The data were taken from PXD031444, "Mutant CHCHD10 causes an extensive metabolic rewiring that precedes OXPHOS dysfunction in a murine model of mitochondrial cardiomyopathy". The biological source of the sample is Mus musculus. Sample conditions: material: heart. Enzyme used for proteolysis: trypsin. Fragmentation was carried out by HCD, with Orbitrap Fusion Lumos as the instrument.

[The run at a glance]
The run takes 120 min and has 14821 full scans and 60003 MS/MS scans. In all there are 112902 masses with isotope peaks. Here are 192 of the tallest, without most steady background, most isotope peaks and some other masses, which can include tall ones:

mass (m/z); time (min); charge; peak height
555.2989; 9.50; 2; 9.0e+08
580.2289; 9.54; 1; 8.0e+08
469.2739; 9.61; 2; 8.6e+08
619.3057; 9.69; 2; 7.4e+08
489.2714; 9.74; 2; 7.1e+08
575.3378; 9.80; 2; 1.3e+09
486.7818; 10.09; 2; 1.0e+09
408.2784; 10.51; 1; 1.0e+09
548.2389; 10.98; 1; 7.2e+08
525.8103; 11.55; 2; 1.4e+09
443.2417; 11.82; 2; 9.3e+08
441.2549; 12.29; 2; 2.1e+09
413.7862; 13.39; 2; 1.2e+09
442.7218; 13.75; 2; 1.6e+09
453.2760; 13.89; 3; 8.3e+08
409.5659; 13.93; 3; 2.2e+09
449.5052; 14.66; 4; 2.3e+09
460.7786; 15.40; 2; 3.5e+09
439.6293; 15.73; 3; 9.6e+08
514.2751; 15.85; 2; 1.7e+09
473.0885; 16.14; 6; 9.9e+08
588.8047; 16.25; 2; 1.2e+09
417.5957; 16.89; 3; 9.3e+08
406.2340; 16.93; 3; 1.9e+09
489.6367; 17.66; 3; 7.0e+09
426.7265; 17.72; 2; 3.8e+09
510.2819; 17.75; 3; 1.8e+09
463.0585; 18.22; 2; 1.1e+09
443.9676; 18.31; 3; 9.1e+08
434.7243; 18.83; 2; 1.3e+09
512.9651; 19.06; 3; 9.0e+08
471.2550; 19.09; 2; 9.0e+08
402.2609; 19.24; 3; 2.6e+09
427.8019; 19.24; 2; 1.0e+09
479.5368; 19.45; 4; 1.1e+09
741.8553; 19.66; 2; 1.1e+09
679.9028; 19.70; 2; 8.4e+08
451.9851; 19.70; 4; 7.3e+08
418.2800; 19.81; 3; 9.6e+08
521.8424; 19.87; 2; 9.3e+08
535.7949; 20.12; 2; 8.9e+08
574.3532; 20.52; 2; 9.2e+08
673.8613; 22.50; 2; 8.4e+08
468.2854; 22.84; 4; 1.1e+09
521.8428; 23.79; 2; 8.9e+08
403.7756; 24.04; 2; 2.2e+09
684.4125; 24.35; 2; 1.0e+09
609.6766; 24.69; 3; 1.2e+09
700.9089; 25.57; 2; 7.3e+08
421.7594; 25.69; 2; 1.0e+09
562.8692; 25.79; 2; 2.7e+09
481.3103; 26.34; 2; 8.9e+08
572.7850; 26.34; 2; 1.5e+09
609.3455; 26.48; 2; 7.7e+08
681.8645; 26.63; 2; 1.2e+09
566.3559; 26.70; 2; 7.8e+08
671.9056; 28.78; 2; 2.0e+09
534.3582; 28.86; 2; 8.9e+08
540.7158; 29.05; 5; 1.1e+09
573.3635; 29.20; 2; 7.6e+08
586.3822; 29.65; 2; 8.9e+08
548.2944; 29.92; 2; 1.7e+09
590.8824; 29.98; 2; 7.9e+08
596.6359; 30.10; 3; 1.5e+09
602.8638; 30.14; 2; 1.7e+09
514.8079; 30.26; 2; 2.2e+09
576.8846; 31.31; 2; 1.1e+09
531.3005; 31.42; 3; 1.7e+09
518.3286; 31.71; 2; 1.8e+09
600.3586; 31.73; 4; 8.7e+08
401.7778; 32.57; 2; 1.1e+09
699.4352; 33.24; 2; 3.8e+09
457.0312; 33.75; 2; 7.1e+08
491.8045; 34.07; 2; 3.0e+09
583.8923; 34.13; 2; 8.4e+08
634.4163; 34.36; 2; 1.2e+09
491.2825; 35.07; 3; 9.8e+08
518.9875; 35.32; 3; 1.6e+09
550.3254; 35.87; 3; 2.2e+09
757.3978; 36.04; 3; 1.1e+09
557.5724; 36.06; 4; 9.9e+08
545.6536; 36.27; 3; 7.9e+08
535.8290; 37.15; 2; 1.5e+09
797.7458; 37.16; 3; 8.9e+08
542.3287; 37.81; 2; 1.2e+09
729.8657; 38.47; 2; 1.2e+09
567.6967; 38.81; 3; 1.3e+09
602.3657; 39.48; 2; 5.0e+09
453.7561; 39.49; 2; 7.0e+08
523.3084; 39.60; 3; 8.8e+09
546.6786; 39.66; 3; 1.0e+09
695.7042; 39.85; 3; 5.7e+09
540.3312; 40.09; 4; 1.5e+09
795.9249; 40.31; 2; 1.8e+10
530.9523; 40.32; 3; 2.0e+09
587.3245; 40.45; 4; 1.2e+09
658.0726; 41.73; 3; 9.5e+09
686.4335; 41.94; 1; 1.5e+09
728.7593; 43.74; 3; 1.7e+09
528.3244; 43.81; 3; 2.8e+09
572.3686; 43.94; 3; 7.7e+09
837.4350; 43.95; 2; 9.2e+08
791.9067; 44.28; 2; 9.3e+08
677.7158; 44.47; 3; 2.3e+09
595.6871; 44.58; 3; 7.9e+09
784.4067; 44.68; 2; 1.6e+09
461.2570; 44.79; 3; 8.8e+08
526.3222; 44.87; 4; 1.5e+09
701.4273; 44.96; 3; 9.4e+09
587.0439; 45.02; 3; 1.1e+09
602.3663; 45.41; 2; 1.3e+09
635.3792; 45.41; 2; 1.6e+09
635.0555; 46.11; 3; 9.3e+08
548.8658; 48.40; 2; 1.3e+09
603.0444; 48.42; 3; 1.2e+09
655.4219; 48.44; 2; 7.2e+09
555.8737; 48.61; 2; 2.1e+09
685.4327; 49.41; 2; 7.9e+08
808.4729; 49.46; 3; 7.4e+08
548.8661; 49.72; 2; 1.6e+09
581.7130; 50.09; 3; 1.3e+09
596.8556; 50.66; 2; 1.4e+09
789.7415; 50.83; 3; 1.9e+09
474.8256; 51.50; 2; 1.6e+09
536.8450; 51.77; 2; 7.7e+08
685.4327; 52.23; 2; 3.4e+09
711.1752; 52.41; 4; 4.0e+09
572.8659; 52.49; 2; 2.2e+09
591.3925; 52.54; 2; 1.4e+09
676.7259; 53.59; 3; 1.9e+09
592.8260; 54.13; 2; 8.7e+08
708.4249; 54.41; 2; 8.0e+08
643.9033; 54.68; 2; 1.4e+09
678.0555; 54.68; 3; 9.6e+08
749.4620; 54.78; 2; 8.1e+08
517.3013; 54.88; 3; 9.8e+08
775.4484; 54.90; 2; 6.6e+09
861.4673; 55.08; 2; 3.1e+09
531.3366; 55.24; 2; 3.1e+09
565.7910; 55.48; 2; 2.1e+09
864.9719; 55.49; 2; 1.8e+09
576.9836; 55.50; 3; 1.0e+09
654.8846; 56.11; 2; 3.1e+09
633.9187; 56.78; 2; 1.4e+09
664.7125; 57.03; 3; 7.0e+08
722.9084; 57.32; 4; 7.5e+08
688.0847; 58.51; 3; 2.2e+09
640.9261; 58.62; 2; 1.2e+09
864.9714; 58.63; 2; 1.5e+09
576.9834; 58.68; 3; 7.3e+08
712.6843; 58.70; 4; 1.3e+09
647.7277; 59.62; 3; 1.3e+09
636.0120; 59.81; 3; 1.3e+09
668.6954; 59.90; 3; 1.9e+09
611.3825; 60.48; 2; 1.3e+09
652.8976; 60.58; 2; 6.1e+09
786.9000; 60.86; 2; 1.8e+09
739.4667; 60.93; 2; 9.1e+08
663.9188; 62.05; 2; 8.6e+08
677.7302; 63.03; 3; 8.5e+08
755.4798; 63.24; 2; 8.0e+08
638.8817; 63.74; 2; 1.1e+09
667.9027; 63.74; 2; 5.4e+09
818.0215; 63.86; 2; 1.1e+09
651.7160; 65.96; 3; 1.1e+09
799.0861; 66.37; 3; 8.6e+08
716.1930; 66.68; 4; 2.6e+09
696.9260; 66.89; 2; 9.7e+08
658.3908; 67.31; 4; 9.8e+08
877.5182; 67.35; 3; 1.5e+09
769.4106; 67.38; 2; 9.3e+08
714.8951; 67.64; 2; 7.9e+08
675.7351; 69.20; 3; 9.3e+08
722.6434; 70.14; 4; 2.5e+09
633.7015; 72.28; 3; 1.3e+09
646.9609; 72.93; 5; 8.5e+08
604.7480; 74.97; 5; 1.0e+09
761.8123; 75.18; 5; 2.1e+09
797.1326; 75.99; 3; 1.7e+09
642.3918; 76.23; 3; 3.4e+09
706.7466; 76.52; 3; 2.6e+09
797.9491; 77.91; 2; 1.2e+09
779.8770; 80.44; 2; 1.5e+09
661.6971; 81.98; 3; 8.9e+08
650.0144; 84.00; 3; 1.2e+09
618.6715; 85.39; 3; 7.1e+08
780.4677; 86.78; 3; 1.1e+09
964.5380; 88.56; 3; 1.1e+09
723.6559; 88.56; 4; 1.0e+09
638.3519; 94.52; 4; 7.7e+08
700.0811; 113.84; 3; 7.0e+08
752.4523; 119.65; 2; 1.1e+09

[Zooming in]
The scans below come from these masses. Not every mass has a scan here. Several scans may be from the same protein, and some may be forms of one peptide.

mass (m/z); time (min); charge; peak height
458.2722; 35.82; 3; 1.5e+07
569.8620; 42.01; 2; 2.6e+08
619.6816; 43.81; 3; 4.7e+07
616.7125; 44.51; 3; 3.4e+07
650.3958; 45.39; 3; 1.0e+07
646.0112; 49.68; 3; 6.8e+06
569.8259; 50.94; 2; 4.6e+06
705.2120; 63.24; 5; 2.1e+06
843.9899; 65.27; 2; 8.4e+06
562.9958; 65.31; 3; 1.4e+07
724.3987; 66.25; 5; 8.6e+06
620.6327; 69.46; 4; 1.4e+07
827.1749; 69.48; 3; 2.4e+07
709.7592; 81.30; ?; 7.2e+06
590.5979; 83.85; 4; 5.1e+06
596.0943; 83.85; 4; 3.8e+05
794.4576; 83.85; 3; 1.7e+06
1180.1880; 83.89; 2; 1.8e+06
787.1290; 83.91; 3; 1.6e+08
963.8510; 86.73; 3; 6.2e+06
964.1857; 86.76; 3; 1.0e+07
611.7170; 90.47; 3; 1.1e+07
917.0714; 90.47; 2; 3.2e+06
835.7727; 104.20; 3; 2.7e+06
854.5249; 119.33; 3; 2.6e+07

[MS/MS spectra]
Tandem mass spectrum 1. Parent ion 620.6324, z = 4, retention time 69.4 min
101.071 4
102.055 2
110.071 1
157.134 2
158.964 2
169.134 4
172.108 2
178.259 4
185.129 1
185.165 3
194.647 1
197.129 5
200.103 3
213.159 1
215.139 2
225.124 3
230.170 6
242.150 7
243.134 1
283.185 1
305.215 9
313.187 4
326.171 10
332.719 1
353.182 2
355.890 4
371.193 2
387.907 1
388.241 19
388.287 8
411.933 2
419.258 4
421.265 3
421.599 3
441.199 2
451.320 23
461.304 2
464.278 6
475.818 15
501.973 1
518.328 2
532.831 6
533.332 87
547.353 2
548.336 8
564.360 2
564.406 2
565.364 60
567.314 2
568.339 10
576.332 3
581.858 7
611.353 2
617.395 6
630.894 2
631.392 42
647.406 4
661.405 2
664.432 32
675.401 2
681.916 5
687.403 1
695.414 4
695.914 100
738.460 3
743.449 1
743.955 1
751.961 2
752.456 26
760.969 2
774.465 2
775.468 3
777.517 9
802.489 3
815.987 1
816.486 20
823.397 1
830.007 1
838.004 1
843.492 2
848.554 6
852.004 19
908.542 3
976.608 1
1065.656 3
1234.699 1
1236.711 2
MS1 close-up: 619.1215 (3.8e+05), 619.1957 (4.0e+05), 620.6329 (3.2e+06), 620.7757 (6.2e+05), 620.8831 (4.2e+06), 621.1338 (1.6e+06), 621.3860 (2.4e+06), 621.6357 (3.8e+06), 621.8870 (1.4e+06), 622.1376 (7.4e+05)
Fragment assignments:
| m/z | ion |
|---|---|
| 101.071 | imm Q |
| 102.055 | imm E |
| 157.134 | AL-CO internal |
| 169.134 | PV-CO internal |
| 172.108 | QA-CO internal |
| 185.129 | AL internal |
| 185.165 | LV-CO internal |
| 197.129 | PV internal |
| 200.103 | QA internal |
| 213.159 | LV internal |
| 215.139 | EI-CO internal |
| 225.124 | EI-H2O internal |
| 242.150 | IQ internal |
| 243.134 | EI internal |
| 283.185 | y(2) 2+ |
| 305.215 | intact tag |
| 313.187 | IQA internal |
| 326.171 | PVE internal |
| 332.719 | y(3) 2+ |
| 353.182 | EIQ-H2O internal |
| 371.193 | EIQ internal |
| 419.258 | b(1) |
| 441.199 | DPVE internal |
| 451.320 | y(1) |
| 475.818 | b(3) 2+ |
| 518.328 | b(2) |
| 533.332 | b(4) 2+ |
| 547.353 | y(2)-H2O |
| 548.336 | y(2)-NH3 |
| 565.364 | y(2) |
| 567.314 | PVEIQ internal |
| 581.858 | b(5) 2+ |
| 631.392 | b(6) 2+ |
| 647.406 | y(3)-NH3 |
| 664.432 | y(3) |
| 687.403 | b(7)-NH3 2+ |
| 695.914 | b(7) 2+ |
| 743.449 | b(8)-H2O 2+ |
| 743.955 | b(8)-H2O 2+ M+1 |
| 752.456 | b(8) 2+ |
| 777.517 | y(4) |
| 816.486 | b(9) 2+ |
| 843.492 | b(10)-NH3 2+ |
| 848.554 | y(5) |
| 852.004 | b(10) 2+ |
| 908.542 | b(11) 2+ |
| 976.608 | y(6) |
| 1065.656 | b(4) |
Interpretation: [TMTpro]-NVK[TMTpro]DPVEIQALVNK[TMTpro] (prob. 99%)
Source protein: LYR motif-containing protein 4 (Lyrm4, Q8K215)

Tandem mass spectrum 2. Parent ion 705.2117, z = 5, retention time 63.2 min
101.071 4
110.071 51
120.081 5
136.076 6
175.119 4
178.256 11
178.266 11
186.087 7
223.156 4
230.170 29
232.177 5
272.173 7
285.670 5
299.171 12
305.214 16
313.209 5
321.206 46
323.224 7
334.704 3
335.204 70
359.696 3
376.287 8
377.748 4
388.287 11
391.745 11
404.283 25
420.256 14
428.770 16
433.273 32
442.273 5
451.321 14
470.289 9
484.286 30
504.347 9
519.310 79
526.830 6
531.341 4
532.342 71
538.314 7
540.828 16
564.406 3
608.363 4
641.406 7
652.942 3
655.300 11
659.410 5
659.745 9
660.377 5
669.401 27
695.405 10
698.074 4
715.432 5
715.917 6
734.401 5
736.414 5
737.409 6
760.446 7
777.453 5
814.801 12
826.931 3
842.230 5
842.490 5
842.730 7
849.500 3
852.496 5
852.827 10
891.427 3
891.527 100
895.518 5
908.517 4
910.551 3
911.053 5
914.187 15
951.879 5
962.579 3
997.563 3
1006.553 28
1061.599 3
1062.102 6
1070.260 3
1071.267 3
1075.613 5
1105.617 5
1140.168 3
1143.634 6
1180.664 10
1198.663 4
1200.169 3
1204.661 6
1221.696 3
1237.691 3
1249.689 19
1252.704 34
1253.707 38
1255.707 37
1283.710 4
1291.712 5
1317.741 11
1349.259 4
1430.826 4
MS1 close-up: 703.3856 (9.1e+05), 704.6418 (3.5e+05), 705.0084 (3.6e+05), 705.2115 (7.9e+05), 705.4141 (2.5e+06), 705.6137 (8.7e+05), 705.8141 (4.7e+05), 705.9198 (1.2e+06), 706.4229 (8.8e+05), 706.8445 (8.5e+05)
Fragment assignments:
| m/z | ion |
|---|---|
| 101.071 | imm Q |
| 110.071 | imm H |
| 136.076 | imm Y |
| 175.119 | y(1) |
| 272.173 | y(2) |
| 299.171 | IGQ internal |
| 305.214 | intact tag |
| 335.204 | b(3) 2+ |
| 391.745 | b(4) 2+ |
| 420.256 | b(5) 2+ |
| 433.273 | b(1) |
| 484.286 | b(6) 2+ |
| 504.347 | a(2) |
| 532.342 | b(2) |
| 538.314 | y(6) 2+ |
| 540.828 | b(7) 2+ |
| 641.406 | a(3) |
| 659.410 | y(11) 3+ |
| 659.745 | y(11) 3+ M+1 |
| 660.377 | b(12) 3+ |
| 669.401 | b(3) |
| 698.074 | b(13) 3+ |
| 715.917 | y(9) 2+ |
| 736.414 | STDK[TMTpro] internal |
| 760.446 | y(14) 3+ |
| 814.801 | y(15) 3+ |
| 852.496 | y(16) 3+ |
| 852.827 | y(16) 3+ M+1 |
| 914.187 | y(18) 3+ |
| 951.879 | y(19) 3+ |
| 997.563 | y(20) 3+ |
| 1075.613 | y(6) |
| 1140.168 | y(14) 2+ |
| 1204.661 | y(7) |
| 1221.696 | y(15) 2+ |
| 1317.741 | y(8) |
| 1430.826 | y(9) |
Interpretation: [TMTpro]-QVHIGQLYSTDK[TMTpro]LIIENQEK[TMTpro]PR (prob. 99%)
Source protein: LYR motif-containing protein 4 (Lyrm4, Q8K215)

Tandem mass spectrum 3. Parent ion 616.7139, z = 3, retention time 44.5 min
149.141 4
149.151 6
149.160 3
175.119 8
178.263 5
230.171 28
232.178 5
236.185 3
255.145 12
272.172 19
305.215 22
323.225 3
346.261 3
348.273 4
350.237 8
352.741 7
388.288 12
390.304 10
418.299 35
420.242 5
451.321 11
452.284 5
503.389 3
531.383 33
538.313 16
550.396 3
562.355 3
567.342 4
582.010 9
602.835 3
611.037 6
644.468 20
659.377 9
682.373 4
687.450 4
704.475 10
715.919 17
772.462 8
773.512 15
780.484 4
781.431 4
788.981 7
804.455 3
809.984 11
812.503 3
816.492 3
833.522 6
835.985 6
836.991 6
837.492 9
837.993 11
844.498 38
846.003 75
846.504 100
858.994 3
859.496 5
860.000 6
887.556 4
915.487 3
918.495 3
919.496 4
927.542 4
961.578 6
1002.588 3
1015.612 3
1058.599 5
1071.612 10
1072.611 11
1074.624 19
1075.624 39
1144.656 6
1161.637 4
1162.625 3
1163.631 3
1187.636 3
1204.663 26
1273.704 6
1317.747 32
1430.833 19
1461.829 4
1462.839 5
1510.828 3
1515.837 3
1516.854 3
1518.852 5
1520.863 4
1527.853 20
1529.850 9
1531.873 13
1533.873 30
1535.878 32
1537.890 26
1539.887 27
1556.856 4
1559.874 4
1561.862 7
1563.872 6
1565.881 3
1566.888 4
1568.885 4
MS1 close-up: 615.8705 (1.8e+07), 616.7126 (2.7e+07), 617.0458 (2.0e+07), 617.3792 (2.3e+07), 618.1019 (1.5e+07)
Relative to scan 2, this peptide measures about 1673.90 Da lighter. Shared peaks include scan 2's y(1), y(2), y(6), y(6) 2+, y(7), y(8), y(9) and y(9) 2+.
Fragment assignments:
| m/z | ion |
|---|---|
| 175.119 | y(1) |
| 255.145 | y(2)-NH3 |
| 272.172 | y(2) |
| 305.215 | intact tag |
| 352.741 | y(3) 2+ |
| 390.304 | a(1) |
| 418.299 | b(1) |
| 503.389 | a(2) |
| 531.383 | b(2) |
| 538.313 | y(6) 2+ |
| 602.835 | y(7) 2+ |
| 611.037 | p-NH3 3+ |
| 644.468 | b(3) |
| 659.377 | y(8) 2+ |
| 687.450 | y(3)-NH3 |
| 704.475 | y(3) |
| 715.919 | y(9) 2+ |
| 773.512 | b(4) |
| 788.981 | b(8) 2+ |
| 804.455 | NQEK[TMTpro] internal |
| 816.492 | y(4)-NH3 |
| 833.522 | y(4) |
| 887.556 | b(5) |
| 961.578 | y(5) |
| 1015.612 | b(6) |
| 1058.599 | y(6)-NH3 |
| 1075.624 | y(6) |
| 1144.656 | b(7) |
| 1187.636 | y(7)-NH3 |
| 1204.663 | y(7) |
| 1317.747 | y(8) |
| 1430.833 | y(9) |
Interpretation: [TMTpro]-LIIENQEK[TMTpro]PR (prob. 99%)
Source protein: LYR motif-containing protein 4 (Lyrm4, Q8K215)

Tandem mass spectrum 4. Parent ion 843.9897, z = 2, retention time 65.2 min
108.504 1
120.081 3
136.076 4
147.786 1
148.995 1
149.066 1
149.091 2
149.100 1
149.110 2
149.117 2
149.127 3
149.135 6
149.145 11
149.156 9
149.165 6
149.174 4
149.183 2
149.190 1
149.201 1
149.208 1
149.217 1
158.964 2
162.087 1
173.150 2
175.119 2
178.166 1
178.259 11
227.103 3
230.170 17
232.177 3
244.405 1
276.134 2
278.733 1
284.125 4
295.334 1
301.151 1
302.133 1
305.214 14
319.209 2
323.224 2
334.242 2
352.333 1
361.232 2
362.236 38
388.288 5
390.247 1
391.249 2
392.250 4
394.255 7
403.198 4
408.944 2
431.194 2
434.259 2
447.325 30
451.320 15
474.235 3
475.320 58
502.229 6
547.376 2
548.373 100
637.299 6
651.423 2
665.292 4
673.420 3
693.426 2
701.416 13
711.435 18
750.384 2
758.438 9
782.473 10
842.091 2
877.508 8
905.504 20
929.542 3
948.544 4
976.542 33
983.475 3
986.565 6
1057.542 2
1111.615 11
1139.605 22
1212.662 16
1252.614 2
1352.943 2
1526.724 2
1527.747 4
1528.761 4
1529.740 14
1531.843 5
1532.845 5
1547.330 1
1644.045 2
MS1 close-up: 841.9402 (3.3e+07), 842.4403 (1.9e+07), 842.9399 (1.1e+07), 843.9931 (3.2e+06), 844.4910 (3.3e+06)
Fragment assignments:
| m/z | ion |
|---|---|
| 120.081 | imm F |
| 136.076 | imm Y |
| 227.103 | PE internal |
| 276.134 | GFA internal |
| 284.125 | PEG internal |
| 305.214 | intact tag |
| 334.242 | a(1) |
| 362.236 | b(1) |
| 431.194 | PEGF internal |
| 447.325 | a(2) |
| 451.320 | y(1) |
| 475.320 | b(2) |
| 502.229 | PEGFA internal |
| 548.373 | y(2) |
| 665.292 | PEGFAY internal |
| 673.420 | a(4) |
| 693.426 | y(3)-H2O |
| 701.416 | b(4) |
| 711.435 | y(3) |
| 758.438 | b(5) |
| 782.473 | y(4) |
| 877.508 | a(6) |
| 905.504 | b(6) |
| 929.542 | y(5) |
| 948.544 | a(7) |
| 976.542 | b(7) |
| 986.565 | y(6) |
| 1111.615 | a(8) |
| 1139.605 | b(8) |
| 1212.662 | y(8) |
Interpretation: [TMTpro]-GLPEGFAYPK[TMTpro] (prob. 99%)
Source protein: Sulfide:quinone oxidoreductase, mitochondrial (Sqor, Q9R112)

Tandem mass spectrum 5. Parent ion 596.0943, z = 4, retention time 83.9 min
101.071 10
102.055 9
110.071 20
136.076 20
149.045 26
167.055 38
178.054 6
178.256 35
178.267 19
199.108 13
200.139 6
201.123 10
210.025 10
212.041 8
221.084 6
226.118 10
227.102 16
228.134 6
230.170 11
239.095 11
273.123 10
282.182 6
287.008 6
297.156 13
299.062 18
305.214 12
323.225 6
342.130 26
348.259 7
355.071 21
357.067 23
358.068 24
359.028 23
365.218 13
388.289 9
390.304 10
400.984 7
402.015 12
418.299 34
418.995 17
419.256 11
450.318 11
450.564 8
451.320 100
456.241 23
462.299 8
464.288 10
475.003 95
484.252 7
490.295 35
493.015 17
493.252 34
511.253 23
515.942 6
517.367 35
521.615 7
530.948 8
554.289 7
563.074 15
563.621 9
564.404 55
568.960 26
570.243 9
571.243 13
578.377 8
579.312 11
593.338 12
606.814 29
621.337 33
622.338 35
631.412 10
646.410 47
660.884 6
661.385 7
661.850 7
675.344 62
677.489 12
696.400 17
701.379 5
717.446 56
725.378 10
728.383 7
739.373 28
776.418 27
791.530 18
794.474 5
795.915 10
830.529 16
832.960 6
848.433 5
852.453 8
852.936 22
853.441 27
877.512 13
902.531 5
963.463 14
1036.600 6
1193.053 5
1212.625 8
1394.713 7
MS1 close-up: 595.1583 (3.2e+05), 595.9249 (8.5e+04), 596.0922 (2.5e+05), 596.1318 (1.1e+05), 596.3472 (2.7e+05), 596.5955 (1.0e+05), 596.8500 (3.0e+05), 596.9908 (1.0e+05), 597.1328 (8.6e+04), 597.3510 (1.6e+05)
Fragment assignments:
| m/z | ion |
|---|---|
| 101.071 | imm Q |
| 102.055 | imm E |
| 110.071 | imm H |
| 305.214 | intact tag |
| 390.304 | a(1) |
| 418.299 | b(1) |
| 451.320 | y(1) |
| 493.252 | HQIN internal |
| 517.367 | b(2) |
| 564.404 | y(2) |
| 622.338 | y(13) 3+ |
| 646.410 | b(3) |
| 660.884 | y(8) 2+ |
| 661.385 | y(8) 2+ M+1 |
| 675.344 | b(9) 2+ |
| 677.489 | y(3) |
| 696.400 | y(9) 2+ |
| 717.446 | b(4) |
| 739.373 | b(10) 2+ |
| 776.418 | y(10) 2+ |
| 791.530 | y(4) |
| 795.915 | b(11) 2+ |
| 830.529 | b(5) |
| 832.960 | y(11) 2+ |
| 852.936 | b(12) 2+ |
| 853.441 | b(12) 2+ M+1 |
| 1212.625 | b(8) |
Interpretation: [TMTpro]-LVEALC[Carbamidomethyl]AEHQINLIK[TMTpro] with a sodium ion in place of a proton (+21.982 Da) (unlocalised) (prob. 90%)
Source protein: Small ribosomal subunit protein eS12 (Rps12, P63323)

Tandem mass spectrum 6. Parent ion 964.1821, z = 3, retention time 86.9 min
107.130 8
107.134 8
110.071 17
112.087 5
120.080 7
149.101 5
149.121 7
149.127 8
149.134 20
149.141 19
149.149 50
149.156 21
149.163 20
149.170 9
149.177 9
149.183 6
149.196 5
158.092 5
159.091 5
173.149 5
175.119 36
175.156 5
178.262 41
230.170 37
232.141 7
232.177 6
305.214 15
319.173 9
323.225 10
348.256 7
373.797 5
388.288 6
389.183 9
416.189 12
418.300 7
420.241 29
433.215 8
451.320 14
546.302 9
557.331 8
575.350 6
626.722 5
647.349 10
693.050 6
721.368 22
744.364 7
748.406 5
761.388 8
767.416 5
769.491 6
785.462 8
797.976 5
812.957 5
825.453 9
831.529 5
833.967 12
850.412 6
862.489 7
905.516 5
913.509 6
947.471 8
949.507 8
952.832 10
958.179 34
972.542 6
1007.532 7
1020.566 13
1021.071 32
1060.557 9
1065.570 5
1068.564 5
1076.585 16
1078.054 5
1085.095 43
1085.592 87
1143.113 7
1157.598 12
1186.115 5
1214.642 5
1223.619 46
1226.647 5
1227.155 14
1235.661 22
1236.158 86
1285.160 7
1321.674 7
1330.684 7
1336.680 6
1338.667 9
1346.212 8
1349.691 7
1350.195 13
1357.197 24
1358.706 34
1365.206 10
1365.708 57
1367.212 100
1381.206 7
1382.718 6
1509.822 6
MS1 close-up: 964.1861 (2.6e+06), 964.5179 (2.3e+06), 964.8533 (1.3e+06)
Fragment assignments:
| m/z | ion |
|---|---|
| 112.087 | imm R-NH3 |
| 158.092 | y(1)-NH3 |
| 159.091 | imm W |
| 175.119 | y(1) |
| 232.141 | y(2) |
| 305.214 | intact tag |
| 319.173 | y(3) |
| 416.189 | y(4)-NH3 |
| 420.241 | b(1) |
| 433.215 | y(4) |
| 546.302 | y(5) |
| 647.349 | y(6) |
| 721.368 | b(4) |
| 744.364 | y(7)-NH3 |
| 761.388 | y(7) |
| 825.453 | b(9)-NH3 2+ |
| 833.967 | b(9) 2+ |
| 850.412 | b(5) |
| 947.471 | y(8) |
| 958.179 | p-NH3 3+ |
| 1020.566 | y(14) 2+ |
| 1021.071 | y(14) 2+ M+1 |
| 1060.557 | y(9) |
| 1076.585 | y(15)-NH3 2+ |
| 1085.095 | y(15) 2+ |
| 1085.592 | y(15) 2+ M+1 |
| 1186.115 | y(17) 2+ |
| 1223.619 | y(10) |
| 1226.647 | y(18)-H2O 2+ |
| 1227.155 | y(18)-NH3 2+ |
| 1235.661 | y(18) 2+ |
| 1236.158 | y(18) 2+ M+1 |
| 1349.691 | b(18)-NH3 2+ |
| 1350.195 | b(18)-NH3 2+ M+1 |
Interpretation: [TMTpro]-DVSDEK[TMTpro]LRDYIWNTLNSGR via the M+1 peak (prob. 90%)
Source protein: Citrate synthase, mitochondrial (Cs, Q9CZU6)

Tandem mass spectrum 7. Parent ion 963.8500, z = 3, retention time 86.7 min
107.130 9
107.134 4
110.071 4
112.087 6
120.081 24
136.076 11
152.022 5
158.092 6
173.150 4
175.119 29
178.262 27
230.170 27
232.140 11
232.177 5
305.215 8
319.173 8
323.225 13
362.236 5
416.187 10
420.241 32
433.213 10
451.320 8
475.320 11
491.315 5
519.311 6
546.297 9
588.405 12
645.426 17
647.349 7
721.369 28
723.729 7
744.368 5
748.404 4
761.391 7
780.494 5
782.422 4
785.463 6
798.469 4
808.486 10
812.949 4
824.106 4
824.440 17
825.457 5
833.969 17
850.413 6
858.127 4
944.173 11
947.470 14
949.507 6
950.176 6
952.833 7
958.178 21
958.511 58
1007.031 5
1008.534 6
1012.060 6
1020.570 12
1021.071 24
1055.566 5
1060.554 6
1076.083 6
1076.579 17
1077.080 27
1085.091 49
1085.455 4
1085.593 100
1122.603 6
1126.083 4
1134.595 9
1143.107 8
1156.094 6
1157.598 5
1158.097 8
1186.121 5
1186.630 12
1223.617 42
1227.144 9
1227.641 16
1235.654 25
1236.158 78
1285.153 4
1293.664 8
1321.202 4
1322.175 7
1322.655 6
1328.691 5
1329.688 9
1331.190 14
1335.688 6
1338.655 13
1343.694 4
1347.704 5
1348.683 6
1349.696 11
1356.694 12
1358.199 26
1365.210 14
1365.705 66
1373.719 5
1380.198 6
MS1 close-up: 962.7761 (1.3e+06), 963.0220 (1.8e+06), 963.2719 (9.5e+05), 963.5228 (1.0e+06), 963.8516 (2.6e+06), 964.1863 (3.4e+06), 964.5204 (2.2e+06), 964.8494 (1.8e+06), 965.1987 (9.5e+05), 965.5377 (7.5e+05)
Fragment assignments:
| m/z | ion |
|---|---|
| 112.087 | imm R-NH3 |
| 136.076 | imm Y |
| 158.092 | y(1)-NH3 |
| 175.119 | y(1) |
| 232.140 | y(2) |
| 305.215 | intact tag |
| 319.173 | y(3) |
| 416.187 | y(4)-NH3 |
| 420.241 | b(1) |
| 433.213 | y(4) |
| 491.315 | a(2) |
| 519.311 | b(2) |
| 546.297 | y(5) |
| 647.349 | y(6) |
| 721.369 | b(4) |
| 744.368 | y(7)-NH3 |
| 761.391 | y(7) |
| 824.106 | y(18) 3+ |
| 825.457 | b(9)-NH3 2+ |
| 833.969 | b(9) 2+ |
| 850.413 | b(5) |
| 947.470 | y(8) |
| 958.178 | p-NH3 3+ |
| 958.511 | p-NH3 3+ M+1 |
| 1012.060 | y(14)-NH3 2+ |
| 1020.570 | y(14) 2+ |
| 1021.071 | y(14) 2+ M+1 |
| 1060.554 | y(9) |
| 1076.083 | y(15)-H2O 2+ |
| 1076.579 | y(15)-NH3 2+ |
| 1077.080 | y(15)-NH3 2+ M+1 |
| 1085.091 | y(15) 2+ |
| 1085.593 | y(15) 2+ M+1 |
| 1186.121 | y(17) 2+ |
| 1186.630 | y(17) 2+ M+1 |
| 1223.617 | y(10) |
| 1227.144 | y(18)-NH3 2+ |
| 1227.641 | y(18)-NH3 2+ M+1 |
| 1235.654 | y(18) 2+ |
| 1321.202 | b(17)-NH3 2+ |
| 1338.655 | y(11) |
| 1349.696 | b(18)-NH3 2+ |
Interpretation: [TMTpro]-DVSDEK[TMTpro]LRDYIWNTLNSGR (prob. 99%)
Source protein: Citrate synthase, mitochondrial (Cs, Q9CZU6)

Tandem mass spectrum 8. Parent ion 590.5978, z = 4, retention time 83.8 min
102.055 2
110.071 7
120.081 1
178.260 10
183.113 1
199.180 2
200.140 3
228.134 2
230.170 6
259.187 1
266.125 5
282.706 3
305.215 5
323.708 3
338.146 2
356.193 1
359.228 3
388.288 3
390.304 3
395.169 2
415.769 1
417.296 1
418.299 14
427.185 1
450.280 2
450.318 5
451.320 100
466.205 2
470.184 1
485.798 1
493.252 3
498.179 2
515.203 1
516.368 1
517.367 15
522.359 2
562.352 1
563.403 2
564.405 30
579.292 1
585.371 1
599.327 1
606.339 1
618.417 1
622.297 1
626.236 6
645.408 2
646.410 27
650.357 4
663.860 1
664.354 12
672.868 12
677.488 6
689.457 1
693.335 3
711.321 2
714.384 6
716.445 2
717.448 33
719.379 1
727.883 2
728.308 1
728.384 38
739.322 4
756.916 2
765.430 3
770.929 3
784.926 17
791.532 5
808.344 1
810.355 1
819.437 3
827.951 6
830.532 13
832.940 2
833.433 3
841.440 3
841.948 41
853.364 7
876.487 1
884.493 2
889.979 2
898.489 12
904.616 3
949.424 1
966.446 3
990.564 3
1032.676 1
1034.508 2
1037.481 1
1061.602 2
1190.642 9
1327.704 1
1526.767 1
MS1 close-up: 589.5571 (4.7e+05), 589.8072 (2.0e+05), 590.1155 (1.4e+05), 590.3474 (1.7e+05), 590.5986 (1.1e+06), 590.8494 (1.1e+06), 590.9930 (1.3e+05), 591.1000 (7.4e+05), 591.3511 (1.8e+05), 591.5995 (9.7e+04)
Against scan 5, this peptide measures about 21.99 Da lighter. Shared peaks include that scan's b(2), b(3), b(4), b(5), y(1), y(2), y(3) and y(4). Moved by the same mass, divided by the ion's charge: that scan's b(8) to 1190.642, b(9) 2+ to 664.354, b(10) 2+ to 728.384, b(11) 2+ to 784.926, b(12) 2+ to 841.948.
Fragment assignments:
| m/z | ion |
|---|---|
| 102.055 | imm E |
| 110.071 | imm H |
| 200.140 | IN-CO internal |
| 228.134 | IN internal |
| 266.125 | HQ internal |
| 282.706 | y(2) 2+ |
| 305.215 | intact tag |
| 338.146 | AEH internal |
| 356.193 | QIN internal |
| 390.304 | a(1) |
| 395.169 | EHQ internal |
| 418.299 | b(1) |
| 451.320 | y(1) |
| 466.205 | AEHQ internal |
| 493.252 | HQIN internal |
| 498.179 | C[Carbamidomethyl]AEH internal |
| 517.367 | b(2) |
| 564.405 | y(2) |
| 585.371 | y(7) 2+ |
| 618.417 | a(3) |
| 646.410 | b(3) |
| 664.354 | b(9) 2+ |
| 677.488 | y(3) |
| 689.457 | a(4) |
| 717.448 | b(4) |
| 719.379 | b(10)-H2O 2+ |
| 728.384 | b(10) 2+ |
| 756.916 | y(10)-NH3 2+ |
| 765.430 | y(10) 2+ |
| 784.926 | b(11) 2+ |
| 791.532 | y(4) |
| 830.532 | b(5) |
| 832.940 | b(12)-H2O 2+ |
| 833.433 | b(12)-NH3 2+ |
| 841.948 | b(12) 2+ |
| 889.979 | b(13)-NH3 2+ |
| 898.489 | b(13) 2+ |
| 904.616 | y(5) |
| 990.564 | b(6) |
| 1032.676 | y(6) |
| 1061.602 | b(7) |
| 1190.642 | b(8) |
| 1327.704 | b(9) |
Interpretation: [TMTpro]-LVEALC[Carbamidomethyl]AEHQINLIK[TMTpro] (prob. 99%)
Source protein: Small ribosomal subunit protein eS12 (Rps12, P63323)

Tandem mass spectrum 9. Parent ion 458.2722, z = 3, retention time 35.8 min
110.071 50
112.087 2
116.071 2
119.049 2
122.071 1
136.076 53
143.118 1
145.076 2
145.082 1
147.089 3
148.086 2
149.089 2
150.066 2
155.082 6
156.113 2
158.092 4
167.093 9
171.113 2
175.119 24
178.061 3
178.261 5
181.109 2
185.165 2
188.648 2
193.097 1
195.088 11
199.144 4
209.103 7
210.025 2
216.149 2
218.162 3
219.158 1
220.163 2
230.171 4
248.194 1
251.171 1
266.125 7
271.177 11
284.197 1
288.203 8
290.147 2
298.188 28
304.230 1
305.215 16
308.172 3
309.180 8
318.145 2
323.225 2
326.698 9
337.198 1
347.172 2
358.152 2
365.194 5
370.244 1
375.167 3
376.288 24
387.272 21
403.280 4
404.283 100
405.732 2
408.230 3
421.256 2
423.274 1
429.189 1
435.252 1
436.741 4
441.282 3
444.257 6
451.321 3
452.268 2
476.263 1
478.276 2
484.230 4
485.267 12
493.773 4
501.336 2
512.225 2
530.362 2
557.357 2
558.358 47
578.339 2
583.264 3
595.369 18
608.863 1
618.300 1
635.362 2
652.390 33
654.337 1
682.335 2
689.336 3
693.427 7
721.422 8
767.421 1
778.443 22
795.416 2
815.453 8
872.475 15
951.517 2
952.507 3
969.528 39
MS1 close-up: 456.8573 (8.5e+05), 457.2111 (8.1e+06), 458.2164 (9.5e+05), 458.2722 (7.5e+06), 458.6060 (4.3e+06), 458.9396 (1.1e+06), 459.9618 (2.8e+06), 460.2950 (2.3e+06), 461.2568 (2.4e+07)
Fragment assignments:
| m/z | ion |
|---|---|
| 110.071 | imm H |
| 112.087 | imm R-NH3 |
| 136.076 | imm Y |
| 143.118 | AV-CO internal |
| 155.082 | PG internal |
| 158.092 | y(1)-NH3 |
| 167.093 | GH-CO internal |
| 171.113 | AV internal |
| 175.119 | y(1) |
| 181.109 | HA-CO internal |
| 195.088 | GH internal |
| 209.103 | HA internal |
| 266.125 | GHA internal |
| 271.177 | y(2)-NH3 |
| 284.197 | AVL internal |
| 288.203 | y(2) |
| 298.188 | y(5) 2+ |
| 305.215 | intact tag |
| 308.172 | HAV internal |
| 318.145 | PGY internal |
| 326.698 | y(6) 2+ |
| 358.152 | YGH internal |
| 365.194 | GHAV internal |
| 370.244 | y(3)-NH3 |
| 375.167 | PGYG internal |
| 376.288 | a(1) |
| 387.272 | y(3) |
| 404.283 | b(1) |
| 408.230 | y(7) 2+ |
| 421.256 | HAVL internal |
| 429.189 | YGHA internal |
| 436.741 | y(8) 2+ |
| 441.282 | y(4)-NH3 |
| 452.268 | p-H2O 3+ |
| 485.267 | y(9) 2+ |
| 493.773 | b(7) 2+ |
| 501.336 | b(2) |
| 512.225 | PGYGH internal |
| 530.362 | a(3) |
| 558.358 | b(3) |
| 578.339 | y(5)-NH3 |
| 583.264 | PGYGHA internal |
| 595.369 | y(5) |
| 635.362 | y(6)-NH3 |
| 652.390 | y(6) |
| 693.427 | a(4) |
| 721.422 | b(4) |
| 778.443 | b(5) |
| 815.453 | y(7) |
| 872.475 | y(8) |
| 952.507 | y(9)-NH3 |
| 969.528 | y(9) |
Interpretation: [TMTpro]-VPGYGHAVLR (prob. 99%)
Source protein: Citrate synthase, mitochondrial (Cs, Q9CZU6)

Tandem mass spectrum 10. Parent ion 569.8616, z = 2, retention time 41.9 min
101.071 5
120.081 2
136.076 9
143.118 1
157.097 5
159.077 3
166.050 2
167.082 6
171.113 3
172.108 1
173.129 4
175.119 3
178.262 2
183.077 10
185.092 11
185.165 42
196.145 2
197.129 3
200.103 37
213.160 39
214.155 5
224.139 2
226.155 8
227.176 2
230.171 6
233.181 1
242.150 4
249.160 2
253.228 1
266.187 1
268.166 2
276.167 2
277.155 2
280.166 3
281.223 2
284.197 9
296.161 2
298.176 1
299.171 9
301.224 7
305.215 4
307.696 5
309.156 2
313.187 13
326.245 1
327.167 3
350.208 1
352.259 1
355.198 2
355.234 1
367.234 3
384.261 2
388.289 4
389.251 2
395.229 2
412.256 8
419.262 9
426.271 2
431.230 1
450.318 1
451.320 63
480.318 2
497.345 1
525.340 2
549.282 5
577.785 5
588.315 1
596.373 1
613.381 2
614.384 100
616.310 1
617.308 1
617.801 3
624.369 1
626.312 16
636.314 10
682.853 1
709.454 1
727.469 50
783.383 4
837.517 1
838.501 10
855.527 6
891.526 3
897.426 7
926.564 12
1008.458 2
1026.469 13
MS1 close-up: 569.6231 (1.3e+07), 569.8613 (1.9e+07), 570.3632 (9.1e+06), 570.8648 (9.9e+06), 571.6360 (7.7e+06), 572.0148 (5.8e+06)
Fragment assignments:
| m/z | ion |
|---|---|
| 101.071 | imm Q |
| 136.076 | imm Y |
| 143.118 | VA-CO internal |
| 171.113 | VA internal |
| 172.108 | AQ-CO internal |
| 185.165 | a(2) |
| 200.103 | AQ internal |
| 213.160 | b(2) |
| 214.155 | QL-CO internal |
| 242.150 | QL internal |
| 249.160 | LY-CO internal |
| 266.187 | b(3)-H2O |
| 277.155 | LY internal |
| 284.197 | b(3) |
| 299.171 | VAQ internal |
| 305.215 | intact tag |
| 313.187 | AQL internal |
| 384.261 | a(4) |
| 395.229 | b(4)-NH3 |
| 412.256 | b(4) |
| 451.320 | y(1) |
| 497.345 | a(5) |
| 525.340 | b(5) |
| 596.373 | y(2)-H2O |
| 614.384 | y(2) |
| 709.454 | y(3)-H2O |
| 727.469 | y(3) |
| 837.517 | y(4)-H2O |
| 838.501 | y(4)-NH3 |
| 855.527 | y(4) |
| 926.564 | y(5) |
Interpretation: LVAQLYK[TMTpro] (prob. 98%)
Source protein: Citrate synthase, mitochondrial (Cs, Q9CZU6)

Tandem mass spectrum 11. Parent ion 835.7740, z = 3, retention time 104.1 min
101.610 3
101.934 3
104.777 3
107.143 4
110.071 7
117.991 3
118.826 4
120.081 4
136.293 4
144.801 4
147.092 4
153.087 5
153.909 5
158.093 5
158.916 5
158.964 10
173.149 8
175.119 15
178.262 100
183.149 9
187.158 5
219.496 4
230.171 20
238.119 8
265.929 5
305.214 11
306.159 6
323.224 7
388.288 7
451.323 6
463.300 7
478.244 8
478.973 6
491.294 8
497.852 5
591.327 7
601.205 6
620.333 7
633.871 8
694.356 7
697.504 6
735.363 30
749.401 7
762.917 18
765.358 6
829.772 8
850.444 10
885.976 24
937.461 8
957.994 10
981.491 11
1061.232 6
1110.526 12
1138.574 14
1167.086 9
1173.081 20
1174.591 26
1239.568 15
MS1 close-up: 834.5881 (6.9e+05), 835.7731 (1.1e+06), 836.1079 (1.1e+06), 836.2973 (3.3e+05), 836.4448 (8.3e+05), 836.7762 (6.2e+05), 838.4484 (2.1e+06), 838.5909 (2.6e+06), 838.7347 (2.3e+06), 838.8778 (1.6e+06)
Fragment assignments:
| m/z | ion |
|---|---|
| 158.093 | y(1)-NH3 |
| 175.119 | y(1) |
| 305.214 | intact tag |
| 306.159 | y(2) |
| 463.300 | a(1) |
| 478.244 | y(4) |
| 491.294 | b(1) |
| 591.327 | y(5) |
| 620.333 | b(2) |
| 633.871 | b(5) 2+ |
| 735.363 | b(3) |
| 749.401 | y(7) |
| 762.917 | b(7) 2+ |
| 829.772 | p-H2O 3+ |
| 850.444 | y(8) |
| 885.976 | y(13) 2+ |
| 957.994 | b(11) 2+ |
| 981.491 | y(9) |
| 1110.526 | y(10) |
| 1239.568 | y(11) |
Interpretation: [TMTpro]-WEDVK[TMTpro]EEMTSALATMR (prob. 99%)
Source protein: MAP kinase-activated protein kinase 2 (Mapkapk2, P49138)

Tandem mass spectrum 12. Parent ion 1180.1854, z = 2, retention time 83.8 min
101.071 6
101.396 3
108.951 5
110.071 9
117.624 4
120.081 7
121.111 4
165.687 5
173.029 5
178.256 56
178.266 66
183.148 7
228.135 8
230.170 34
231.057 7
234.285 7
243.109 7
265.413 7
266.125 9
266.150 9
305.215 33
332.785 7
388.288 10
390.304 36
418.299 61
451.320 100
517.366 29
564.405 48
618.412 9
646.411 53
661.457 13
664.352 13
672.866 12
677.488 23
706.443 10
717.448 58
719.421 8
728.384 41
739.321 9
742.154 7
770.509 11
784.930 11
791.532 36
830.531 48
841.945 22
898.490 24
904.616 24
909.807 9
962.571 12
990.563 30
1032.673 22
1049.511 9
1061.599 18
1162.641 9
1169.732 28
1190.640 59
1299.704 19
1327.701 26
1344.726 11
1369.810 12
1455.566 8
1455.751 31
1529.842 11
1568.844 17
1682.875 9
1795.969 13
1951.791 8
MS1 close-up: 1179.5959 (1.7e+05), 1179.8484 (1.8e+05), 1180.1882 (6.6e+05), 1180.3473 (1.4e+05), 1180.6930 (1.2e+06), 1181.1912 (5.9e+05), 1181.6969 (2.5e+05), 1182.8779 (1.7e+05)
Same neutral mass as scan 8, in a different charge state and at about the same time. Recurring here: that scan's b(12) 2+, b(13) 2+, y(1), y(2), y(3), y(4), y(5) and y(6).
Fragment assignments:
| m/z | ion |
|---|---|
| 101.071 | imm Q |
| 110.071 | imm H |
| 228.135 | IN internal |
| 266.125 | HQ internal |
| 305.215 | intact tag |
| 390.304 | a(1) |
| 418.299 | b(1) |
| 451.320 | y(1) |
| 517.366 | b(2) |
| 564.405 | y(2) |
| 618.412 | a(3) |
| 646.411 | b(3) |
| 664.352 | b(9) 2+ |
| 677.488 | y(3) |
| 717.448 | b(4) |
| 728.384 | b(10) 2+ |
| 784.930 | b(11) 2+ |
| 791.532 | y(4) |
| 830.531 | b(5) |
| 841.945 | b(12) 2+ |
| 898.490 | b(13) 2+ |
| 904.616 | y(5) |
| 962.571 | a(6) |
| 990.563 | b(6) |
| 1032.673 | y(6) |
| 1061.599 | b(7) |
| 1162.641 | a(8) |
| 1169.732 | y(7) |
| 1190.640 | b(8) |
| 1299.704 | a(9) |
| 1327.701 | b(9) |
| 1369.810 | y(9) |
| 1455.751 | b(10) |
| 1529.842 | y(10) |
| 1568.844 | b(11) |
| 1682.875 | b(12) |
| 1795.969 | b(13) |
Interpretation: [TMTpro]-LVEALC[Carbamidomethyl]AEHQINLIK[TMTpro] (prob. 99%)
Source protein: Small ribosomal subunit protein eS12 (Rps12, P63323)

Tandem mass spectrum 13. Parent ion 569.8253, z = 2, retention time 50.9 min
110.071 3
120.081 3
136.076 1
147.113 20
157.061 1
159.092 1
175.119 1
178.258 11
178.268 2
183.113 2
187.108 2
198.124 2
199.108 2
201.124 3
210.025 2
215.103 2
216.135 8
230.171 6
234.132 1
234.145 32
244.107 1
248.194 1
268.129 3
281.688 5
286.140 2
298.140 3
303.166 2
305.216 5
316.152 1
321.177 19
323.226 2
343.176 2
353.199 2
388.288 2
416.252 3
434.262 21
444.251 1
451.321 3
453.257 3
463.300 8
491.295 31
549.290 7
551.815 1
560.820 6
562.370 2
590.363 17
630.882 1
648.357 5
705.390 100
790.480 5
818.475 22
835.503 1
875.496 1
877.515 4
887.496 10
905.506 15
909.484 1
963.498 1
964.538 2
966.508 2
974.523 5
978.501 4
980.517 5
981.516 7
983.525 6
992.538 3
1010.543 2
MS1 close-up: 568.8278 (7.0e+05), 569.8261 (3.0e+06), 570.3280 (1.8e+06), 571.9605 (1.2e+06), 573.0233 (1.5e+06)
Fragment assignments: none made
Interpretation: not identified

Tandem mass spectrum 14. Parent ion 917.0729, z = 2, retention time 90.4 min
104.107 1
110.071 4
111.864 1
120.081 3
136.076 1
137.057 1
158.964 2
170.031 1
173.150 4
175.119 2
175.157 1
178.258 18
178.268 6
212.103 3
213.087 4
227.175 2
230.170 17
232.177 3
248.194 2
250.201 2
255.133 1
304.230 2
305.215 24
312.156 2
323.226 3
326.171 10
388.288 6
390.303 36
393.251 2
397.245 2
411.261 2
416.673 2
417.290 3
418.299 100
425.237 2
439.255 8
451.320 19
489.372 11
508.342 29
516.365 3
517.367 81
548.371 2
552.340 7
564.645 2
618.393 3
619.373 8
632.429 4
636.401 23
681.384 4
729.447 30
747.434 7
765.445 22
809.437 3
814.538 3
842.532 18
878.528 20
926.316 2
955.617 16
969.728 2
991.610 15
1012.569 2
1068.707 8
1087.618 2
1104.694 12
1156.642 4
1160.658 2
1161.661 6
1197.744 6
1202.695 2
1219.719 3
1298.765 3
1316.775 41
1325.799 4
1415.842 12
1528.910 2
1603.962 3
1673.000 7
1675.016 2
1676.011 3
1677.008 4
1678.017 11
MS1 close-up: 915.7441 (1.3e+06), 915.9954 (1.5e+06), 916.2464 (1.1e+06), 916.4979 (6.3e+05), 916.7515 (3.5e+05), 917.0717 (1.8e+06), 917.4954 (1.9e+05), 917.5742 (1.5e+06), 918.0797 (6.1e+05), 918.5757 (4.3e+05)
Fragment assignments:
| m/z | ion |
|---|---|
| 213.087 | PD internal |
| 227.175 | IL internal |
| 305.215 | intact tag |
| 312.156 | VPD internal |
| 326.171 | PDI internal |
| 390.303 | a(1) |
| 418.299 | b(1) |
| 425.237 | VPDI internal |
| 439.255 | PDIL internal |
| 451.320 | y(1) |
| 489.372 | a(2) |
| 508.342 | y(2) |
| 517.367 | b(2) |
| 552.340 | PDILL internal |
| 618.393 | y(3)-H2O |
| 619.373 | y(3)-NH3 |
| 636.401 | y(3) |
| 681.384 | PDILLE internal |
| 729.447 | b(4) |
| 747.434 | y(4)-H2O |
| 765.445 | y(4) |
| 814.538 | a(5) |
| 842.532 | b(5) |
| 878.528 | y(5) |
| 955.617 | b(6) |
| 991.610 | y(6) |
| 1068.707 | b(7) |
| 1104.694 | y(7) |
| 1197.744 | b(8) |
| 1202.695 | y(8)-NH3 |
| 1219.719 | y(8) |
| 1298.765 | y(9)-H2O |
| 1316.775 | y(9) |
| 1325.799 | b(9) |
| 1415.842 | y(10) |
Interpretation: [TMTpro]-IVPDILLEQGK[TMTpro] (prob. 99%)
Source protein: Citrate synthase, mitochondrial (Cs, Q9CZU6) (or a close relative)

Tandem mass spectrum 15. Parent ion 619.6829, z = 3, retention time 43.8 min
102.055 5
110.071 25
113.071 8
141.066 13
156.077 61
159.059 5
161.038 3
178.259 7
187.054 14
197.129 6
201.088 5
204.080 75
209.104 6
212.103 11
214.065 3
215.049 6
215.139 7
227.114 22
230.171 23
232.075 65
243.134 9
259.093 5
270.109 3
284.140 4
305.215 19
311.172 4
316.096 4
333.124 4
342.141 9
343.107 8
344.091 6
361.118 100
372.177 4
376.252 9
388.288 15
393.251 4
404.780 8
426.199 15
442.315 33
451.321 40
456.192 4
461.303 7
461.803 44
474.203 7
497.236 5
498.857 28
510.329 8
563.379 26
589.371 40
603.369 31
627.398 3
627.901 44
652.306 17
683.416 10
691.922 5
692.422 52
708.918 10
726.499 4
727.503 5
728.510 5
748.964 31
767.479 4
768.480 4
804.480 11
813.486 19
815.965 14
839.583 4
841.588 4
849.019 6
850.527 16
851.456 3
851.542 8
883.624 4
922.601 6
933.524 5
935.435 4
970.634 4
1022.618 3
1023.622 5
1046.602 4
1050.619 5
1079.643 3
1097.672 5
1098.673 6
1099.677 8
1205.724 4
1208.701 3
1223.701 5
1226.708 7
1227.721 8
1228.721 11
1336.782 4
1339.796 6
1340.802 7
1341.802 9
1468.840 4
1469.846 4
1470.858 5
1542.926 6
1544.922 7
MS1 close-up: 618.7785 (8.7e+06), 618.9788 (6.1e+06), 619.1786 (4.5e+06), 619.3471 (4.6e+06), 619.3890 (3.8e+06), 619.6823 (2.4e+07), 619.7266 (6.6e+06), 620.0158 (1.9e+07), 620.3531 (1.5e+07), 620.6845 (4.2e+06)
Fragment assignments:
| m/z | ion |
|---|---|
| 110.071 | imm H |
| 156.077 | y(1) |
| 209.104 | y(2)-H2O |
| 212.103 | y(4)-H2O 2+ |
| 227.114 | y(2) |
| 305.215 | intact tag |
| 311.172 | PNV internal |
| 342.141 | y(3) |
| 376.252 | b(1) |
| 404.780 | b(2) 2+ |
| 426.199 | PNVD internal |
| 461.803 | b(3) 2+ |
| 497.236 | PNVDA internal |
| 510.329 | b(4) 2+ |
| 603.369 | b(5) 2+ |
| 652.306 | y(6) |
| 708.918 | b(7) 2+ |
| 815.965 | b(9) 2+ |
| 922.601 | b(3) |
| 935.435 | y(8) |
| 1205.724 | b(5) |
Interpretation: [TMTpro]-AK[TMTpro]NPWPNVDAH (prob. 99%)
Source protein: Citrate synthase, mitochondrial (Cs, Q9CZU6)

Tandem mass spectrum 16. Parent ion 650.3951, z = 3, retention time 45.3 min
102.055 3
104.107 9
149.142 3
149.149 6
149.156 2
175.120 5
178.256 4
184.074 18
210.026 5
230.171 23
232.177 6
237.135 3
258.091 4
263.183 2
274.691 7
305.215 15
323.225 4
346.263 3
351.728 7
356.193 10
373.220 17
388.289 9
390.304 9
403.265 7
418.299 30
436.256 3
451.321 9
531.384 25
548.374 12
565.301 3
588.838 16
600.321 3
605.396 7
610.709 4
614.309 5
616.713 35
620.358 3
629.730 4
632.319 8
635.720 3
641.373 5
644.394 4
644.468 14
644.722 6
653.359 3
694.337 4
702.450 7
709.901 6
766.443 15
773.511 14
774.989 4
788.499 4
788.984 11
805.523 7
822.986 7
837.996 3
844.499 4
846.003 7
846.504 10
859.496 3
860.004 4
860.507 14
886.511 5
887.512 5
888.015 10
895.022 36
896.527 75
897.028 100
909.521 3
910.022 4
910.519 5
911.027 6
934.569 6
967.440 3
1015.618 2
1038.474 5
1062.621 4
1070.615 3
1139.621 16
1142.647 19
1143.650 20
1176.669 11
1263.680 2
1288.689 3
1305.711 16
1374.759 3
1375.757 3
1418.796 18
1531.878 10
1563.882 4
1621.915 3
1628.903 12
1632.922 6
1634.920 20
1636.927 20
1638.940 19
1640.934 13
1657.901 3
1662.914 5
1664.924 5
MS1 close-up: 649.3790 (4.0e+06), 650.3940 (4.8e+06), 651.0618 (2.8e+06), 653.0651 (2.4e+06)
Compared with scan 3, the neutral mass is about 101.04 Da heavier. Recurring here: that scan's b(1), b(2), b(3), b(4), b(6) and b(8) 2+. Moved by the same mass, divided by the ion's charge: that scan's y(2) to 373.220 (y(3) here), y(3) to 805.523 (y(4) here), y(3) 2+ to 403.265 (y(4) 2+ here), y(4) to 934.569 (y(5) here), y(5) to 1062.621 (y(6) here).
Fragment assignments:
| m/z | ion |
|---|---|
| 102.055 | y(1)-H2O |
| 305.215 | intact tag |
| 356.193 | y(3)-NH3 |
| 373.220 | y(3) |
| 390.304 | a(1) |
| 403.265 | y(4) 2+ |
| 418.299 | b(1) |
| 531.384 | b(2) |
| 588.838 | y(7) 2+ |
| 644.394 | p-H2O 3+ |
| 644.468 | b(3) |
| 644.722 | p-NH3 3+ |
| 653.359 | y(8) 2+ |
| 709.901 | y(9) 2+ |
| 766.443 | y(10) 2+ |
| 773.511 | b(4) |
| 788.499 | y(4)-NH3 |
| 788.984 | b(8) 2+ |
| 805.523 | y(4) |
| 934.569 | y(5) |
| 1015.618 | b(6) |
| 1062.621 | y(6) |
| 1176.669 | y(7) |
| 1288.689 | y(8)-NH3 |
| 1305.711 | y(8) |
| 1418.796 | y(9) |
| 1531.878 | y(10) |
Interpretation: [TMTpro]-LIIENQEK[TMTpro]PRT (prob. 99%)
Source protein: LYR motif-containing protein 4 (Lyrm4, Q8K215)

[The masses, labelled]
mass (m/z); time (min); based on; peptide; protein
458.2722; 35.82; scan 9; [TMTpro]-VPGYGHAVLR; Cs
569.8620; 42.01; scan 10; LVAQLYK[TMTpro]; Cs
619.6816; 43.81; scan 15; [TMTpro]-AK[TMTpro]NPWPNVDAH; Cs
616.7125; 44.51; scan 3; [TMTpro]-LIIENQEK[TMTpro]PR; Lyrm4
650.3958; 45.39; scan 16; [TMTpro]-LIIENQEK[TMTpro]PRT; Lyrm4
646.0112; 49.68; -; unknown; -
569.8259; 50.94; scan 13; unknown; -
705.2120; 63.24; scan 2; [TMTpro]-QVHIGQLYSTDK[TMTpro]LIIENQEK[TMTpro]PR; Lyrm4
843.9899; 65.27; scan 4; [TMTpro]-GLPEGFAYPK[TMTpro]; Sqor
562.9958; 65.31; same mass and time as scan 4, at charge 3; [TMTpro]-GLPEGFAYPK[TMTpro]; Sqor
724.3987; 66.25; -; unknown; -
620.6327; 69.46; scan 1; [TMTpro]-NVK[TMTpro]DPVEIQALVNK[TMTpro]; Lyrm4
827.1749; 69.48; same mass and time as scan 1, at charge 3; [TMTpro]-NVK[TMTpro]DPVEIQALVNK[TMTpro]; Lyrm4
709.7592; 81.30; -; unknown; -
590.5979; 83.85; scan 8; [TMTpro]-LVEALC[Carbamidomethyl]AEHQINLIK[TMTpro]; Rps12
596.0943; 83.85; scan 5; [TMTpro]-LVEALC[Carbamidomethyl]AEHQINLIK[TMTpro] and a sodium ion in place of a proton (+21.982 Da), position not fixed by the fragments; Rps12
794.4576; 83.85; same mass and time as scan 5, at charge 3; [TMTpro]-LVEALC[Carbamidomethyl]AEHQINLIK[TMTpro] and a sodium ion in place of a proton (+21.982 Da), position not fixed by the fragments; Rps12
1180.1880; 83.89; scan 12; [TMTpro]-LVEALC[Carbamidomethyl]AEHQINLIK[TMTpro]; Rps12
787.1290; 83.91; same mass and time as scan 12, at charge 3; [TMTpro]-LVEALC[Carbamidomethyl]AEHQINLIK[TMTpro]; Rps12
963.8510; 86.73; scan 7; [TMTpro]-DVSDEK[TMTpro]LRDYIWNTLNSGR; Cs
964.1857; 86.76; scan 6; [TMTpro]-DVSDEK[TMTpro]LRDYIWNTLNSGR via the M+1 peak; Cs
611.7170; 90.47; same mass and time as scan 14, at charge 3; [TMTpro]-IVPDILLEQGK[TMTpro]; Cs (or a close relative)
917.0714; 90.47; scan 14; [TMTpro]-IVPDILLEQGK[TMTpro]; Cs (or a close relative)
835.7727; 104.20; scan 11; [TMTpro]-WEDVK[TMTpro]EEMTSALATMR; Mapkapk2
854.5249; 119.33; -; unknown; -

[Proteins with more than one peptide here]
- Scans 1, 2, 3 and 16: 4 peptides of LYR motif-containing protein 4 (Lyrm4, Q8K215). These scans cover residues 45-58 and 69-91 of its 91 residues.
- Scans 6, 7, 9, 10, 14 and 15: 5 peptides of Citrate synthase, mitochondrial (Cs, Q9CZU6). These scans cover residues 322-340, 342-351 and 376-404 of its 464 residues. 1 of the peptides could also come from a close relative.